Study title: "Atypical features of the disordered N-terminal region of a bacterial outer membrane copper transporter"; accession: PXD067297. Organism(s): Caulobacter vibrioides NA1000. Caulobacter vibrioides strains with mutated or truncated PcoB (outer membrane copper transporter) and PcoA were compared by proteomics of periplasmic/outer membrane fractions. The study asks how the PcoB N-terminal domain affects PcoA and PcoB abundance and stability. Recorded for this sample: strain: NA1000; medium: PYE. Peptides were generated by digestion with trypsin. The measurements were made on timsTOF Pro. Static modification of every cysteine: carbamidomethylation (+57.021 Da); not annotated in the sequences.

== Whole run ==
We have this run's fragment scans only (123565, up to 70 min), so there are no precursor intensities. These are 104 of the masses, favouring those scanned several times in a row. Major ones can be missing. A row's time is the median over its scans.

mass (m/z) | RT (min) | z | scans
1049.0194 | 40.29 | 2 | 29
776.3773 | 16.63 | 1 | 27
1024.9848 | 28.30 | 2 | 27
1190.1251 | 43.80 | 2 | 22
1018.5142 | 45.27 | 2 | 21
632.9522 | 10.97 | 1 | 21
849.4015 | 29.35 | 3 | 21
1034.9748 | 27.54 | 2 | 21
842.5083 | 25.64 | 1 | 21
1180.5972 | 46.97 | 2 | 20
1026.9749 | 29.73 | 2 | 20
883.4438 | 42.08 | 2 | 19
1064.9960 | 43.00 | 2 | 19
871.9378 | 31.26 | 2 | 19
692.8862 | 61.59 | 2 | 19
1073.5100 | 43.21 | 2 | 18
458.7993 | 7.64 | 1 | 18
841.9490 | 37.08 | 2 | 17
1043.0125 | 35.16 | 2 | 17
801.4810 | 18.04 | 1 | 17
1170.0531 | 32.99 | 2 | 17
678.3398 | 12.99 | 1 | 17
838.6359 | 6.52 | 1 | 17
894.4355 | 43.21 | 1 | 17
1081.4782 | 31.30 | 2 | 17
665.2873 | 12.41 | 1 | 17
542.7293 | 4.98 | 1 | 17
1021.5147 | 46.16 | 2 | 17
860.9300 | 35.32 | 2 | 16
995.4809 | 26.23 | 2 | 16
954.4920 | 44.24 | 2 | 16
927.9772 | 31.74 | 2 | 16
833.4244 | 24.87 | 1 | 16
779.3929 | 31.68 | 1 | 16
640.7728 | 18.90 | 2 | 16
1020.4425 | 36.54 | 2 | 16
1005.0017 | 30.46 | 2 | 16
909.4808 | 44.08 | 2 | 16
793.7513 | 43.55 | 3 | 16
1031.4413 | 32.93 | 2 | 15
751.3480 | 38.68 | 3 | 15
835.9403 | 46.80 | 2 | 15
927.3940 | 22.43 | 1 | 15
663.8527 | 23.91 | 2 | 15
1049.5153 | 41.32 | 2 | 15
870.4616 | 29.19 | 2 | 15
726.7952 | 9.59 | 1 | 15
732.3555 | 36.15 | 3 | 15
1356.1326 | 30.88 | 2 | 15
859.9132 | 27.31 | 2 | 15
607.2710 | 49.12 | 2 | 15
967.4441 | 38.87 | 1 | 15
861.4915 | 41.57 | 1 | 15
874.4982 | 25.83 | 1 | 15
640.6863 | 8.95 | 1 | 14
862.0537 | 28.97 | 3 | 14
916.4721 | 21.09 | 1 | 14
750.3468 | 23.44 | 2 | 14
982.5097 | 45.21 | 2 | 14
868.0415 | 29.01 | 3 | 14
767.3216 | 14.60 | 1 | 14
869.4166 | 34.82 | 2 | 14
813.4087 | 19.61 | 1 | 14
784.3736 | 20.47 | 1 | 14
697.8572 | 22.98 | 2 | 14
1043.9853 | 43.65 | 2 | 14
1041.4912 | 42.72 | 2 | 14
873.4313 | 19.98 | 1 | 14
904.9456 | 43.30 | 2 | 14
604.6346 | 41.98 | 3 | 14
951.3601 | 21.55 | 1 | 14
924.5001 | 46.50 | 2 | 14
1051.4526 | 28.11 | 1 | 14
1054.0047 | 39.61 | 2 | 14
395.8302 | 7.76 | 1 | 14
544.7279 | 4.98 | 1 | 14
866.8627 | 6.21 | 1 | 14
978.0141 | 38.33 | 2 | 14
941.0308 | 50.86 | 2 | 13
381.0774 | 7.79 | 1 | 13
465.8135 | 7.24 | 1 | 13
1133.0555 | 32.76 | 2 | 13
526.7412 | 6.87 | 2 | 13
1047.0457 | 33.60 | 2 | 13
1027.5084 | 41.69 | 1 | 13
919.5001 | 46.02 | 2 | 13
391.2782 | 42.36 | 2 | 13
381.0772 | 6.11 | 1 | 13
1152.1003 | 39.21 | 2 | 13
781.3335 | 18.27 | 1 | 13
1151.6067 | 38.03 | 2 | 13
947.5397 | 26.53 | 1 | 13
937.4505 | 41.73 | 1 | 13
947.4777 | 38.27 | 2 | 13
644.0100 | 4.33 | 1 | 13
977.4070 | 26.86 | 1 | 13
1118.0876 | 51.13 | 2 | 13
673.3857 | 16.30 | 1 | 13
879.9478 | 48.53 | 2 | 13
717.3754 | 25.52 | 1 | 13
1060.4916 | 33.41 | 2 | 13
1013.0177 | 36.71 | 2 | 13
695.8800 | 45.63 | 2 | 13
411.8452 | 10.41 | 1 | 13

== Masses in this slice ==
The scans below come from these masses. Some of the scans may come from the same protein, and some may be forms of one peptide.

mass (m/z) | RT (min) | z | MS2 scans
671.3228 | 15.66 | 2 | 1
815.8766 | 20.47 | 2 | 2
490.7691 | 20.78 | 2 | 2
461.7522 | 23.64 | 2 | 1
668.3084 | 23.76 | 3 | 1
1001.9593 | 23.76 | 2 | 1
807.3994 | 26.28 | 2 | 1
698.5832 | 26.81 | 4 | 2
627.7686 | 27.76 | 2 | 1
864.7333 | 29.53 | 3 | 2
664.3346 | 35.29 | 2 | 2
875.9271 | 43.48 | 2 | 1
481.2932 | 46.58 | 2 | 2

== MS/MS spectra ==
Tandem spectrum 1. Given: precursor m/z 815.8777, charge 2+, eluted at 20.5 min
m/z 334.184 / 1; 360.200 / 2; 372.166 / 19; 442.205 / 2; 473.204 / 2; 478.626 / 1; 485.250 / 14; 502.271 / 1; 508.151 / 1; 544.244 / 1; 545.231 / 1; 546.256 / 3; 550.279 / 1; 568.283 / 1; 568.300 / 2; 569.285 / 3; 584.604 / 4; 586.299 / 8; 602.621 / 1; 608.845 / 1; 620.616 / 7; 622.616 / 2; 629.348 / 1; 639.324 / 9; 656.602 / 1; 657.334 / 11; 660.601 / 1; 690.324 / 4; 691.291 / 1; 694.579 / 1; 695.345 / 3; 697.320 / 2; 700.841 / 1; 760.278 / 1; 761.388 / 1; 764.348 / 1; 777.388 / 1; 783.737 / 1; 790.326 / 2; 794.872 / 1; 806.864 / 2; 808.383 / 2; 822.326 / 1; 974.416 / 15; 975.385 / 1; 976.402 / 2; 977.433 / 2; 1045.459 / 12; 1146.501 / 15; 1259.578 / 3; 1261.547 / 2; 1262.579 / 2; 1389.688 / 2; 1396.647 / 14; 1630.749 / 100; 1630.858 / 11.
Assigned peaks: 360.200 = y4, 546.256 = y6, 790.326 = y8, 974.416 = y10, 1045.459 = y11, 1146.501 = y12, 1259.578 = y13, 1396.647 = y14, 372.166 = b3, 485.250 = b4, 586.299 = b5, 657.334 = b6, 568.283 = b5-H2O, 639.324 = b6-H2O, 806.864 = p-H2O²⁺, 1630.749 = p
Putative peptide: AYHITAPSEDGEGGAR (confidence 0.99)

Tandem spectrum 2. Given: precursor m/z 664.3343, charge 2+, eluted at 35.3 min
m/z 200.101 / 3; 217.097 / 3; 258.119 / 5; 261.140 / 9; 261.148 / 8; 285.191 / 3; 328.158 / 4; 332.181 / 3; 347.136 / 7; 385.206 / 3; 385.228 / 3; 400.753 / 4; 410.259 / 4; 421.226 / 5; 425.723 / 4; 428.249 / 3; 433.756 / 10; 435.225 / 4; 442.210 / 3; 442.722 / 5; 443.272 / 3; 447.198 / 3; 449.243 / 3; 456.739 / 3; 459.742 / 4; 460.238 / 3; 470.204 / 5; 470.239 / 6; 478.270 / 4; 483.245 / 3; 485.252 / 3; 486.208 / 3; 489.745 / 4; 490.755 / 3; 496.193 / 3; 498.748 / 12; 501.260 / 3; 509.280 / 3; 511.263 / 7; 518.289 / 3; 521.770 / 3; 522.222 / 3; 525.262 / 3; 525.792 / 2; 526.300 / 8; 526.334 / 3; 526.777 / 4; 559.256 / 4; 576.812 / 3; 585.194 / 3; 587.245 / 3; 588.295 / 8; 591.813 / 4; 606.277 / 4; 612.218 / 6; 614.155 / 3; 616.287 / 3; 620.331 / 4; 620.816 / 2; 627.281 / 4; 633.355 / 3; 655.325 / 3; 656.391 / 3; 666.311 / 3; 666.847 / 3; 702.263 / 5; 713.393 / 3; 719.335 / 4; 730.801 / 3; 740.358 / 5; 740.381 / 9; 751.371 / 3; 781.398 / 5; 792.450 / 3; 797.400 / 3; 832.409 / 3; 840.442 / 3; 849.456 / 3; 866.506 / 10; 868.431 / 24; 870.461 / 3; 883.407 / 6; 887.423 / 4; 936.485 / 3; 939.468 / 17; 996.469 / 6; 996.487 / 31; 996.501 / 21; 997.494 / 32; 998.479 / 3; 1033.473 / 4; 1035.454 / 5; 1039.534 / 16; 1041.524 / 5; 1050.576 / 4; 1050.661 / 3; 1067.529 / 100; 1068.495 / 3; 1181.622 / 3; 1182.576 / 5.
Assigned peaks: 261.148 = y2, 332.181 = y3, 460.238 = y5, 588.295 = y7, 620.816 = y13²⁺, 627.281 = b6, 740.381 = b7, 797.400 = b8, 868.431 = b9, 939.468 = b10, 470.239 = b10²⁺, 996.487 = b11, 498.748 = b11²⁺, 1067.529 = b12, 496.193 = b5-H2O, 489.745 = b11-H2O²⁺, 525.262 = b12-H2O²⁺, 840.442 = a9, 1039.534 = a12, 655.325 = p-H2O²⁺, 200.101 = internal GAA, 997.494 = b11+i
Putative peptide: SMTGHLLGAAGAIE (confidence 0.99)

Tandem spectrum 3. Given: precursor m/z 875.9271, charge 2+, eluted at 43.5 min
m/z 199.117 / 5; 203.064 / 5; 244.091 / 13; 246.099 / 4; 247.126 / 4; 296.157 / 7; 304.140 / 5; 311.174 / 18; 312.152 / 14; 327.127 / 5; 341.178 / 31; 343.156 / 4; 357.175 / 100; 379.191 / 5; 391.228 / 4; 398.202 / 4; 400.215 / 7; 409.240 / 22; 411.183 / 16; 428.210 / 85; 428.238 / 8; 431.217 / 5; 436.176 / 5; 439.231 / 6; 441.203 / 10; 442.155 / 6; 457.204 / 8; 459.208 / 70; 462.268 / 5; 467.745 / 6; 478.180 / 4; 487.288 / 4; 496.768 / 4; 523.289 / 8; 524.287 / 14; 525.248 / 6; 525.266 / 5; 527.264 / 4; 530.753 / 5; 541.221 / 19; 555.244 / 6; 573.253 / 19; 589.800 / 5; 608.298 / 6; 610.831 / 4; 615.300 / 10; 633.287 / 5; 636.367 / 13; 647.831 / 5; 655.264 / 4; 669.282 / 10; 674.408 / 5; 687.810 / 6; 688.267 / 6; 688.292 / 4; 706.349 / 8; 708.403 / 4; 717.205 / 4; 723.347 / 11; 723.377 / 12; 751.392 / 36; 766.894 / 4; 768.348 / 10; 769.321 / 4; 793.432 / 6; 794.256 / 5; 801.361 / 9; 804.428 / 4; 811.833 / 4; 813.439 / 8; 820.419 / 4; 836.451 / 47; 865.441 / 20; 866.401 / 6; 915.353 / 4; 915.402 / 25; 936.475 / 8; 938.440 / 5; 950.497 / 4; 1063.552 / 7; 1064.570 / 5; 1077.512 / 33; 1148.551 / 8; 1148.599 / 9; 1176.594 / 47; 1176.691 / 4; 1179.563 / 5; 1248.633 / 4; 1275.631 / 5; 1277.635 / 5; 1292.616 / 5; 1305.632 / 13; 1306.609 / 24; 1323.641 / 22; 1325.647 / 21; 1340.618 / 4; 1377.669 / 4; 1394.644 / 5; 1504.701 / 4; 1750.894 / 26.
Assigned peaks: 247.126 = y2, 459.208 = y4, 573.253 = y5, 688.267 = y6, 801.361 = y7, 915.402 = y8, 1323.641 = y12, 244.091 = b2, 357.175 = b3, 428.210 = b4, 525.266 = b5, 723.377 = b7, 836.451 = b8, 950.497 = b9, 1504.701 = b14, 441.203 = y4-H2O, 555.244 = y5-H2O, 1305.632 = y12-H2O, 1306.609 = y12-NH3, 1377.669 = y13-NH3, 411.183 = b4-NH3, 706.349 = b7-NH3, 1275.631 = b12-NH3, 312.152 = internal PDV, 327.127 = internal DNP, 442.155 = internal DNPD, 457.204 = internal NLDN, 523.289 = internal PPTIN, 636.367 = internal PPTINL
Putative peptide: DQIAPPTINLDNPDVE (confidence 0.99)

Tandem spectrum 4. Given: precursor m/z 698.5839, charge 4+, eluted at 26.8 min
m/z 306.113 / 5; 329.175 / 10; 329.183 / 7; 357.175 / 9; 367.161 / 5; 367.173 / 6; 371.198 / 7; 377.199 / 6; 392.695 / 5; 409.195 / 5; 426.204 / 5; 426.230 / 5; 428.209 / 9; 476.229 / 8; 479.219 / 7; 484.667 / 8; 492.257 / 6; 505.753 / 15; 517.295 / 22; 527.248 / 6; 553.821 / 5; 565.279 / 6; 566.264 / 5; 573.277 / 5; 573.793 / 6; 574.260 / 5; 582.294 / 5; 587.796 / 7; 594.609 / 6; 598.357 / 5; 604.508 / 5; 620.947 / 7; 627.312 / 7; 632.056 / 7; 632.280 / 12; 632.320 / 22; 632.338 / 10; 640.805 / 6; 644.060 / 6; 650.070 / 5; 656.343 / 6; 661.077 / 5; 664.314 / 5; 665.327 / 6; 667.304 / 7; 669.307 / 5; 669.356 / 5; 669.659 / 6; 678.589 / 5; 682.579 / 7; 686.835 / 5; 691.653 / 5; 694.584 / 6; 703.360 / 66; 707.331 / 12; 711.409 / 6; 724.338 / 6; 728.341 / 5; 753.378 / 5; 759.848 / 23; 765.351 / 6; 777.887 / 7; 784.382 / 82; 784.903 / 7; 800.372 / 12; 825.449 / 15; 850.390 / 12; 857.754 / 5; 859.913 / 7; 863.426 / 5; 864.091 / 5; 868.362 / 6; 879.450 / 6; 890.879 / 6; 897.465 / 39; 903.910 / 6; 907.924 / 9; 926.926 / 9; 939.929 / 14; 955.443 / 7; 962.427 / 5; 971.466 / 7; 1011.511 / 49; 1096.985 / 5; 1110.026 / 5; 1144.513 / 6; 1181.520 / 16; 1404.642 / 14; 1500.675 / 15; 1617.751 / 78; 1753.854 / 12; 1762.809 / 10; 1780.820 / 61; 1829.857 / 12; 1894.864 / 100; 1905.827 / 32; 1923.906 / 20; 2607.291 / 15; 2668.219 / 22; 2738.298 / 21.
Assigned peaks: 517.295 = y5, 632.320 = y6, 703.360 = y7, 850.390 = y8, 476.229 = y9²⁺, 667.304 = y13²⁺, 1404.642 = y14, 759.848 = y15²⁺, 1617.751 = y16, 1780.820 = y17, 1894.864 = y18, 632.280 = y18³⁺, 357.175 = b4, 669.356 = b7, 784.382 = b8, 392.695 = b8²⁺, 897.465 = b9, 1011.511 = b10, 587.796 = b11²⁺, 1753.854 = b17, 971.466 = b19²⁺, 329.183 = y3-H2O, 1500.675 = y15-H2O, 800.372 = y16-H2O²⁺, 1762.809 = y17-H2O, 1096.985 = y21-NH3²⁺, 879.450 = b9-H2O, 1923.906 = b19-H2O, 367.173 = internal AHGT, 527.248 = internal PSDIN
Putative peptide: DAGLKPSDINYVNAHGTSTM[Oxidation]ADGIEAK (confidence 0.99)

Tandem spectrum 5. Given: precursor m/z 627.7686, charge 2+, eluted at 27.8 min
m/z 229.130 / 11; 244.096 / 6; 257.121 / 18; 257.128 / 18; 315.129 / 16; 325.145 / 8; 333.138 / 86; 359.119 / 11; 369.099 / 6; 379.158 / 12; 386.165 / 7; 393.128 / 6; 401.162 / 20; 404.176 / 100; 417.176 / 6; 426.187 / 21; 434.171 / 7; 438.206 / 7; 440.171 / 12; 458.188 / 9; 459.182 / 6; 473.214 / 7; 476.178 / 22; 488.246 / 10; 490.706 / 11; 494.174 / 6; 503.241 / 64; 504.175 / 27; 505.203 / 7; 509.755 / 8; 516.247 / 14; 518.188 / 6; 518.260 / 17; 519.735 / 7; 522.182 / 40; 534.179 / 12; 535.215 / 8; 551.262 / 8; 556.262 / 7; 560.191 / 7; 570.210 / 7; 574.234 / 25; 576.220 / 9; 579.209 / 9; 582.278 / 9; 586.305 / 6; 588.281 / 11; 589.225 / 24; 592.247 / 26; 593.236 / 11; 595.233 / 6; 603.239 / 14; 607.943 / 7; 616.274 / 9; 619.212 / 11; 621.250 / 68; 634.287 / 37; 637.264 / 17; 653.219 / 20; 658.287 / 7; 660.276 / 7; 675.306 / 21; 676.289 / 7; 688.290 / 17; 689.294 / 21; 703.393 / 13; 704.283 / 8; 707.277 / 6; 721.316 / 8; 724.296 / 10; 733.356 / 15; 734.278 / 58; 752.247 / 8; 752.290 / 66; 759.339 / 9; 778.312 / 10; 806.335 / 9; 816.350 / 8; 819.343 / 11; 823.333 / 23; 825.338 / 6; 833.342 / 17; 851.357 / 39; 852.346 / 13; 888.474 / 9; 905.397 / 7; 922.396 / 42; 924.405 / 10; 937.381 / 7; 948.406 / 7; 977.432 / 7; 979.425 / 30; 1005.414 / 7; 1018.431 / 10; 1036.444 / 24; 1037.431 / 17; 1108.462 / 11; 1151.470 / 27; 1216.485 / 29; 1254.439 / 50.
Assigned peaks: 333.138 = y4, 404.176 = y5, 503.241 = y6, 634.287 = y7, 733.356 = y8, 522.182 = b5, 621.250 = b6, 752.290 = b7, 851.357 = b8, 922.396 = b9, 979.425 = b10, 1036.444 = b11, 315.129 = y4-H2O, 386.165 = y5-H2O, 616.274 = y7-H2O, 504.175 = b5-H2O, 603.239 = b6-H2O, 734.278 = b7-H2O, 833.342 = b8-H2O, 1018.431 = b11-H2O, 724.296 = a7, 359.119 = internal GDAD, 417.176 = internal ADVM
Putative peptide: YGDADVMVAGGAE (confidence 0.99)

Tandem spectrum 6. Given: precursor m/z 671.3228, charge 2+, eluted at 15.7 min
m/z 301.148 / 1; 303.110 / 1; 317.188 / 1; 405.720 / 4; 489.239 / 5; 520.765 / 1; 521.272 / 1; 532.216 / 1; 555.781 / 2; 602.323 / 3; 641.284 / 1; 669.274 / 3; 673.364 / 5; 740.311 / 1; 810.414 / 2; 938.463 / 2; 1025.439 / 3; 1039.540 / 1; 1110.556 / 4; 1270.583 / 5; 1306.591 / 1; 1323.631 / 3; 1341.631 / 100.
Assigned peaks: 317.188 = y3, 489.239 = y5, 602.323 = y6, 673.364 = y7, 810.414 = y8, 405.720 = y8²⁺, 938.463 = y10, 1039.540 = y11, 1110.556 = y12, 555.781 = y12²⁺, 1270.583 = y13, 303.110 = b3, 532.216 = b6, 669.274 = b7, 740.311 = b8, 1025.439 = b11, 1341.631 = p, 301.148 = internal ATGA
Putative peptide: ACATGAHAIGDAAR (confidence 0.99)

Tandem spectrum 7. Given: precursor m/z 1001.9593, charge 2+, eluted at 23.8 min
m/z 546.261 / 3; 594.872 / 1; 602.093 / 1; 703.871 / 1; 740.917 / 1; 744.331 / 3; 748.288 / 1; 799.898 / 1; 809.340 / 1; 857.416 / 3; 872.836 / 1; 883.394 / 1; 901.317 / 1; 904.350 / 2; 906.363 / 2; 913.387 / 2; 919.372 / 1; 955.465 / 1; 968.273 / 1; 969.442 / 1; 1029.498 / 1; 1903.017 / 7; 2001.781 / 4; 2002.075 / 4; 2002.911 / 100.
Relative to scan 1, this peptide measures about 372.16 Da heavier. Shared peaks include scan 1's y6. Shifted by that mass: scan 1's b3 to 744.331 (b7 here), b4 to 857.416 (b8 here), b6 to 1029.498 (b10 here).
Assigned peaks: 546.261 = y6, 744.331 = b7, 857.416 = b8, 1029.498 = b10, 2002.911 = p
Putative peptide: LSGDAYHITAPSEDGEGGAR (confidence 0.60)

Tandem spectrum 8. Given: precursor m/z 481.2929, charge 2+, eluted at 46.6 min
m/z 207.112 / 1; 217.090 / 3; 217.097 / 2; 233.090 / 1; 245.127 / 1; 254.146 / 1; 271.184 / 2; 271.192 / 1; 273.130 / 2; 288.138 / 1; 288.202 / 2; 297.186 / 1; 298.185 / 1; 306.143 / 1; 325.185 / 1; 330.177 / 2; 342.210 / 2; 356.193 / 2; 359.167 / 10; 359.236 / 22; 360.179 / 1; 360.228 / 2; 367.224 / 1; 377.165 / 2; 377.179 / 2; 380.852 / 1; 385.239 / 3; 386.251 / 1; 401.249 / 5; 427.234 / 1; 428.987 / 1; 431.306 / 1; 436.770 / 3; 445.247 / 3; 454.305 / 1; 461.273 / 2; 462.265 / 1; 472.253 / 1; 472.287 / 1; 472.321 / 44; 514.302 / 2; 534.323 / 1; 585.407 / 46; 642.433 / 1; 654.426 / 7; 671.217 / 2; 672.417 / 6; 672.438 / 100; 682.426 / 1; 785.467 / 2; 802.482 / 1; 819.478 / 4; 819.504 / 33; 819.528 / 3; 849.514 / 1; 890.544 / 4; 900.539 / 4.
Assigned peaks: 288.202 = y2, 359.236 = y3, 472.321 = y4, 585.407 = y5, 672.438 = y6, 819.504 = y7, 890.544 = y8, 377.179 = b4, 342.210 = y3-NH3, 654.426 = y6-H2O, 802.482 = y7-NH3, 401.249 = y7-H2O²⁺, 436.770 = y8-H2O²⁺, 359.167 = b4-H2O, 472.253 = b5-H2O, 472.287 = p-H2O²⁺, 306.143 = internal AFS, 385.239 = internal SILA, 461.273 = internal FSIL
Putative peptide: AAFSILAIR (confidence 0.99)

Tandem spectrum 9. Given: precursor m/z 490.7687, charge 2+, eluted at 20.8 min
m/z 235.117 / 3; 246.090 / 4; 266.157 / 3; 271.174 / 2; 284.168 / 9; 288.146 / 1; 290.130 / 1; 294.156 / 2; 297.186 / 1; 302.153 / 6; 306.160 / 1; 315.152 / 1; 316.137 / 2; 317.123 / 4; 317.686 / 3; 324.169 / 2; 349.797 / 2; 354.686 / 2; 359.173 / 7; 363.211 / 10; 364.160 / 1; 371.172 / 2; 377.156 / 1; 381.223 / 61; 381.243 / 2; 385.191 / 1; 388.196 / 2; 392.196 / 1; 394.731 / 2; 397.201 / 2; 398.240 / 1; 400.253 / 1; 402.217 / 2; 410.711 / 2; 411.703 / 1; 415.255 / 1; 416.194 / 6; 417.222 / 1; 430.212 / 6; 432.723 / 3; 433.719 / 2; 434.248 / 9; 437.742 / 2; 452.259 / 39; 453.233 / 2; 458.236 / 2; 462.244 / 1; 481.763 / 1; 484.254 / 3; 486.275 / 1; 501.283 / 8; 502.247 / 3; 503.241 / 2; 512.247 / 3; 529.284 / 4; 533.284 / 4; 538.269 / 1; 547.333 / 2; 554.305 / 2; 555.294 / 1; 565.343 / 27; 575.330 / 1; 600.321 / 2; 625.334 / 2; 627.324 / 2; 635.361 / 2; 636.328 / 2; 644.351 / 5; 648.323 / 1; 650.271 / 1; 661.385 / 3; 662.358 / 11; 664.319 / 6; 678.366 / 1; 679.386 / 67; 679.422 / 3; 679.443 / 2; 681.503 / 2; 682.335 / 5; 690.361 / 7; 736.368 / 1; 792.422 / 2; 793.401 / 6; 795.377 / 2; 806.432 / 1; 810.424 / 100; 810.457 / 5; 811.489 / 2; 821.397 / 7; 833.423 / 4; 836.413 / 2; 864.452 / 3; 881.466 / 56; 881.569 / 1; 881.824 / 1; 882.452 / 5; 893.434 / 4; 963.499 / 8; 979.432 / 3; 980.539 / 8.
Assigned peaks: 284.168 = y2, 381.223 = y3, 452.259 = y4, 565.343 = y5, 679.386 = y6, 810.424 = y7, 881.466 = y8, 302.153 = b3, 416.194 = b4, 529.284 = b5, 600.321 = b6, 363.211 = y3-H2O, 434.248 = y4-H2O, 662.358 = y6-NH3, 793.401 = y7-NH3, 397.201 = y7-NH3²⁺, 432.723 = y8-NH3²⁺, 512.247 = b5-NH3, 501.283 = a5, 481.763 = p-H2O²⁺, 235.117 = internal PH, 246.090 = internal MN, 359.173 = internal MNL, 430.212 = internal AMNL
Putative peptide: VAMNLAPHK (confidence 0.99)

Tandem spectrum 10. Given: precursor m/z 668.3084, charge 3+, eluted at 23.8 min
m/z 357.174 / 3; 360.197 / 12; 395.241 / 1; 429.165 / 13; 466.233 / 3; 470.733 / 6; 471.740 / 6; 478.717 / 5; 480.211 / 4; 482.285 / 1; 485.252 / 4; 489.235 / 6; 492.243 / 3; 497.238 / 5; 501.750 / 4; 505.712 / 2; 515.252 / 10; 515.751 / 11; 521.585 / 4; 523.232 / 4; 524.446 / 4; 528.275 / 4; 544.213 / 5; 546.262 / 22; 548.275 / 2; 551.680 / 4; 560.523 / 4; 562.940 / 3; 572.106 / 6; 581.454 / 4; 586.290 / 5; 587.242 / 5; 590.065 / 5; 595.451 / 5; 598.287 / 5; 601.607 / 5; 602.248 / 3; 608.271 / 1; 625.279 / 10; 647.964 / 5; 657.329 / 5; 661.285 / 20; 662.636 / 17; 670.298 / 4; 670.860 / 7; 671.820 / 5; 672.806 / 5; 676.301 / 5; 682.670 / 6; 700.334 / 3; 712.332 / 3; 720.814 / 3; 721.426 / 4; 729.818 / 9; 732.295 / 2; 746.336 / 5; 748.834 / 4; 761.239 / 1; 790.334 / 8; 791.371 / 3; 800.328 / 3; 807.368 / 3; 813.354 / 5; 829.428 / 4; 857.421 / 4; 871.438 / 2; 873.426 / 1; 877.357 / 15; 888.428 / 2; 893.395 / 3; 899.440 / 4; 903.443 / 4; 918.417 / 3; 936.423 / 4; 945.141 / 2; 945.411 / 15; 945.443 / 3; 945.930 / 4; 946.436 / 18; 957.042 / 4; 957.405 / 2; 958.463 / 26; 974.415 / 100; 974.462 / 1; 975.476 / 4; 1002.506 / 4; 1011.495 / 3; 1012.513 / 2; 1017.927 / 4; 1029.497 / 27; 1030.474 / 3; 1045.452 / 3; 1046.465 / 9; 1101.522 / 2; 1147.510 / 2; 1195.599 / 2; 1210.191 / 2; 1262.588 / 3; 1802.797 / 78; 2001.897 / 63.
Relative to scan 1, the neutral mass is about 372.16 Da heavier. The peaks in common include that scan's y4, y6, y8, y10 and y11. Shifted by that mass: that scan's b4 to 857.421 (b8 here), b5 to 958.463 (b9 here), b6 to 1029.497 (b10 here).
Assigned peaks: 360.197 = y4, 489.235 = y5, 546.262 = y6, 661.285 = y7, 790.334 = y8, 877.357 = y9, 974.415 = y10, 1045.452 = y11, 523.232 = y11²⁺, 1802.797 = y18, 945.411 = y19²⁺, 857.421 = b8, 958.463 = b9, 1029.497 = b10, 515.252 = b10²⁺, 671.820 = b13²⁺, 957.405 = y10-NH3, 478.717 = y10-H2O²⁺, 807.368 = y16-NH3²⁺, 893.395 = y18-NH3²⁺, 936.423 = y19-H2O²⁺, 470.733 = b9-H2O²⁺, 1011.495 = b10-H2O, 598.287 = b12-H2O²⁺, 748.834 = b15-H2O²⁺, 813.354 = b16-H2O²⁺, 662.636 = p-NH3³⁺, 357.174 = internal TAPS, 485.252 = internal AYHI, 515.751 = b10²⁺+i
Putative peptide: LSGDAYHITAPSEDGEGGAR (confidence 0.99)

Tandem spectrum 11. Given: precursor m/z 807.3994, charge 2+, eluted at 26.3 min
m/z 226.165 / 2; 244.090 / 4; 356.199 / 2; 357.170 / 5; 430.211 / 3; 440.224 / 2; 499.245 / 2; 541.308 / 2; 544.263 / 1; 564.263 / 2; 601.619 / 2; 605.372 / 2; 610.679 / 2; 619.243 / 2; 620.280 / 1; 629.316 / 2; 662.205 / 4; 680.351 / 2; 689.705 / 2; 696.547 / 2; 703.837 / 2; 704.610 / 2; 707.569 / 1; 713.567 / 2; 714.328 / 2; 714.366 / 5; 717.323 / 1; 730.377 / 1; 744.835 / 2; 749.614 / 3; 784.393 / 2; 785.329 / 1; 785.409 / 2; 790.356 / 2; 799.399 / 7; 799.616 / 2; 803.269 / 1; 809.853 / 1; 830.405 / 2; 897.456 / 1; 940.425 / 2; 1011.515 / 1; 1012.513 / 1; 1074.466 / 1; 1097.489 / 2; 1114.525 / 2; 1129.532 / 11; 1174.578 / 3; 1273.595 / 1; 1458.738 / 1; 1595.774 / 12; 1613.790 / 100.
Relative to scan 4, the neutral mass is about 1177.52 Da lighter. The peaks in common include that scan's b4, b8, b9 and b10. Moved by the same mass: scan 4's y16 to 440.224 (y4 here).
Assigned peaks: 440.224 = y4, 717.323 = y6, 830.405 = y7, 1129.532 = y10, 629.316 = y11²⁺, 714.366 = y13²⁺, 244.090 = b3, 357.170 = b4, 784.393 = b8, 897.456 = b9, 1011.515 = b10, 1174.578 = b11, 1458.738 = b14, 1613.790 = p, 1012.513 = b10+i
Putative peptide: DAGLKPSDINYVNAH (confidence 0.99)

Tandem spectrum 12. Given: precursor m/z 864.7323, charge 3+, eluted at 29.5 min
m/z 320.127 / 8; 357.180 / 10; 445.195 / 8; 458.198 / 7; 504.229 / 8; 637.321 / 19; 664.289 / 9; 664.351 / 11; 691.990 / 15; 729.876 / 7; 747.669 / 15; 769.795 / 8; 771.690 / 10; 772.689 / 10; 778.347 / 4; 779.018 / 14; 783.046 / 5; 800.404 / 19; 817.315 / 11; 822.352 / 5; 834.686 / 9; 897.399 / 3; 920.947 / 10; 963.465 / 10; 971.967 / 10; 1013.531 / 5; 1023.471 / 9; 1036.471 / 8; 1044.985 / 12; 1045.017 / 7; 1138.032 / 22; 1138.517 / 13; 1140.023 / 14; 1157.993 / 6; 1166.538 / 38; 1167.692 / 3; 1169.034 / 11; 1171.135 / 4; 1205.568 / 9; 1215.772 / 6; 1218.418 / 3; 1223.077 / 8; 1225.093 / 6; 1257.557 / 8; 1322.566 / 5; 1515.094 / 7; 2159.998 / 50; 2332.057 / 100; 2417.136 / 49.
Assigned peaks: 504.229 = y5, 357.180 = b4, 637.321 = b12²⁺, 729.876 = b14²⁺, 920.947 = b18²⁺, 1044.985 = b20²⁺, 2159.998 = b21, 1138.032 = b22²⁺, 2332.057 = b23, 1166.538 = b23²⁺, 1223.077 = b24²⁺, 1036.471 = b20-NH3²⁺, 1157.993 = b23-NH3²⁺, 320.127 = internal TM[Oxidation]A
Putative peptide: DAGLKPSDINYVNAHGTSTM[Oxidation]ADGIE (confidence 0.85)

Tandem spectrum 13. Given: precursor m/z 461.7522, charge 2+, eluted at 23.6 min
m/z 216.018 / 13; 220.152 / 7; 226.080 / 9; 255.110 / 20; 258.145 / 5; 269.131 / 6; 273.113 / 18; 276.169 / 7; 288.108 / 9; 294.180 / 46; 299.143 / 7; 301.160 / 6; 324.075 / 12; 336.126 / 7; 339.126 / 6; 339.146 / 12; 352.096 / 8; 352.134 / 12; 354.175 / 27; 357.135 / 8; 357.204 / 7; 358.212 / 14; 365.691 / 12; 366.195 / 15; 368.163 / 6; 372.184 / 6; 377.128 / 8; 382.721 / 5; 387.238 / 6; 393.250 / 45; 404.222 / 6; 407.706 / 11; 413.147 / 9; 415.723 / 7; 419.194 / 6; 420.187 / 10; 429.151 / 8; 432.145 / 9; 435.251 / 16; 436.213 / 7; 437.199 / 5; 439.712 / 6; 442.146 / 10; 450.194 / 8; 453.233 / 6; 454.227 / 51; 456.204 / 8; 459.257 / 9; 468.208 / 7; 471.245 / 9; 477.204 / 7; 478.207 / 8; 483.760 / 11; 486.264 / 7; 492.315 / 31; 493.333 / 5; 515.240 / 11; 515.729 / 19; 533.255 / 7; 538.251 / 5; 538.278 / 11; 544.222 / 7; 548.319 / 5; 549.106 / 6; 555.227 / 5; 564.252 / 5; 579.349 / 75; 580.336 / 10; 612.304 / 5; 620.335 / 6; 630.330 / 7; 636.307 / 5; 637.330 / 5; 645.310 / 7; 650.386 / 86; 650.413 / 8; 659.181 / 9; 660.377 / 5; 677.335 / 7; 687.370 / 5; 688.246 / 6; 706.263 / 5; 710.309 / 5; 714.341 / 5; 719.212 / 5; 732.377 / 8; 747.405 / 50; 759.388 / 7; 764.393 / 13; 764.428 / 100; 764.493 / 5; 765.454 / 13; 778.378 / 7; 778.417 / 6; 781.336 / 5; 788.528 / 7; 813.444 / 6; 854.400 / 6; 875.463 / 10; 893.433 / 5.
Assigned peaks: 294.180 = y2, 393.250 = y3, 492.315 = y4, 579.349 = y5, 650.386 = y6, 764.428 = y7, 382.721 = y7²⁺, 276.169 = y2-H2O, 747.405 = y7-NH3, 255.110 = b3-H2O, 612.304 = b7-NH3, 453.233 = p-NH3²⁺, 258.145 = internal ASV, 372.184 = internal NASV
Putative peptide: GTNASVVFK (confidence 0.99)

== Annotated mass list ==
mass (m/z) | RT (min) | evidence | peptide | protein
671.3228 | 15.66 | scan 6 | ACATGAHAIGDAAR | 3-oxoacyl-[acyl-carrier-protein] synthase 2 (A0A0H3CA77)
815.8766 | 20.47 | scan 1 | AYHITAPSEDGEGGAR | 3-oxoacyl-[acyl-carrier-protein] synthase 2 (A0A0H3CA77)
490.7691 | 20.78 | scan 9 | VAMNLAPHK | 3-oxoacyl-[acyl-carrier-protein] synthase 2 (A0A0H3CA77)
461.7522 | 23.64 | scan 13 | GTNASVVFK | 3-oxoacyl-[acyl-carrier-protein] synthase 2 (A0A0H3CA77)
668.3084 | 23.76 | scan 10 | LSGDAYHITAPSEDGEGGAR | 3-oxoacyl-[acyl-carrier-protein] synthase 2 (A0A0H3CA77)
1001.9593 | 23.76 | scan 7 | LSGDAYHITAPSEDGEGGAR (uncertain) | 3-oxoacyl-[acyl-carrier-protein] synthase 2 (A0A0H3CA77), if the peptide is right
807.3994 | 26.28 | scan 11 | DAGLKPSDINYVNAH | 3-oxoacyl-[acyl-carrier-protein] synthase 2 (A0A0H3CA77)
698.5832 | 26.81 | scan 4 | DAGLKPSDINYVNAHGTSTM[Oxidation]ADGIEAK | 3-oxoacyl-[acyl-carrier-protein] synthase 2 (A0A0H3CA77)
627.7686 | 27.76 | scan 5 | YGDADVMVAGGAE | 3-oxoacyl-[acyl-carrier-protein] synthase 2 (A0A0H3CA77)
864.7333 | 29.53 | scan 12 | DAGLKPSDINYVNAHGTSTM[Oxidation]ADGIE | 3-oxoacyl-[acyl-carrier-protein] synthase 2 (A0A0H3CA77)
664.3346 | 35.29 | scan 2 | SMTGHLLGAAGAIE | 3-oxoacyl-[acyl-carrier-protein] synthase 2 (A0A0H3CA77)
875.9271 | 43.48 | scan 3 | DQIAPPTINLDNPDVE | 3-oxoacyl-[acyl-carrier-protein] synthase 2 (A0A0H3CA77)
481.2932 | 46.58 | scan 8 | AAFSILAIR | 3-oxoacyl-[acyl-carrier-protein] synthase 2 (A0A0H3CA77)

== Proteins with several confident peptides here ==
- Scans 1, 2, 3, 4, 5, 6, 8, 9, 10, 11, 12 and 13: 12 peptides of 3-oxoacyl-[acyl-carrier-protein] synthase 2 (CCNA_01750, A0A0H3CA77). These scans cover residues 176-189, 193-205, 277-296, 304-330, 350-397 and 415-423 of its 426 residues. Scan 7 may belong here too.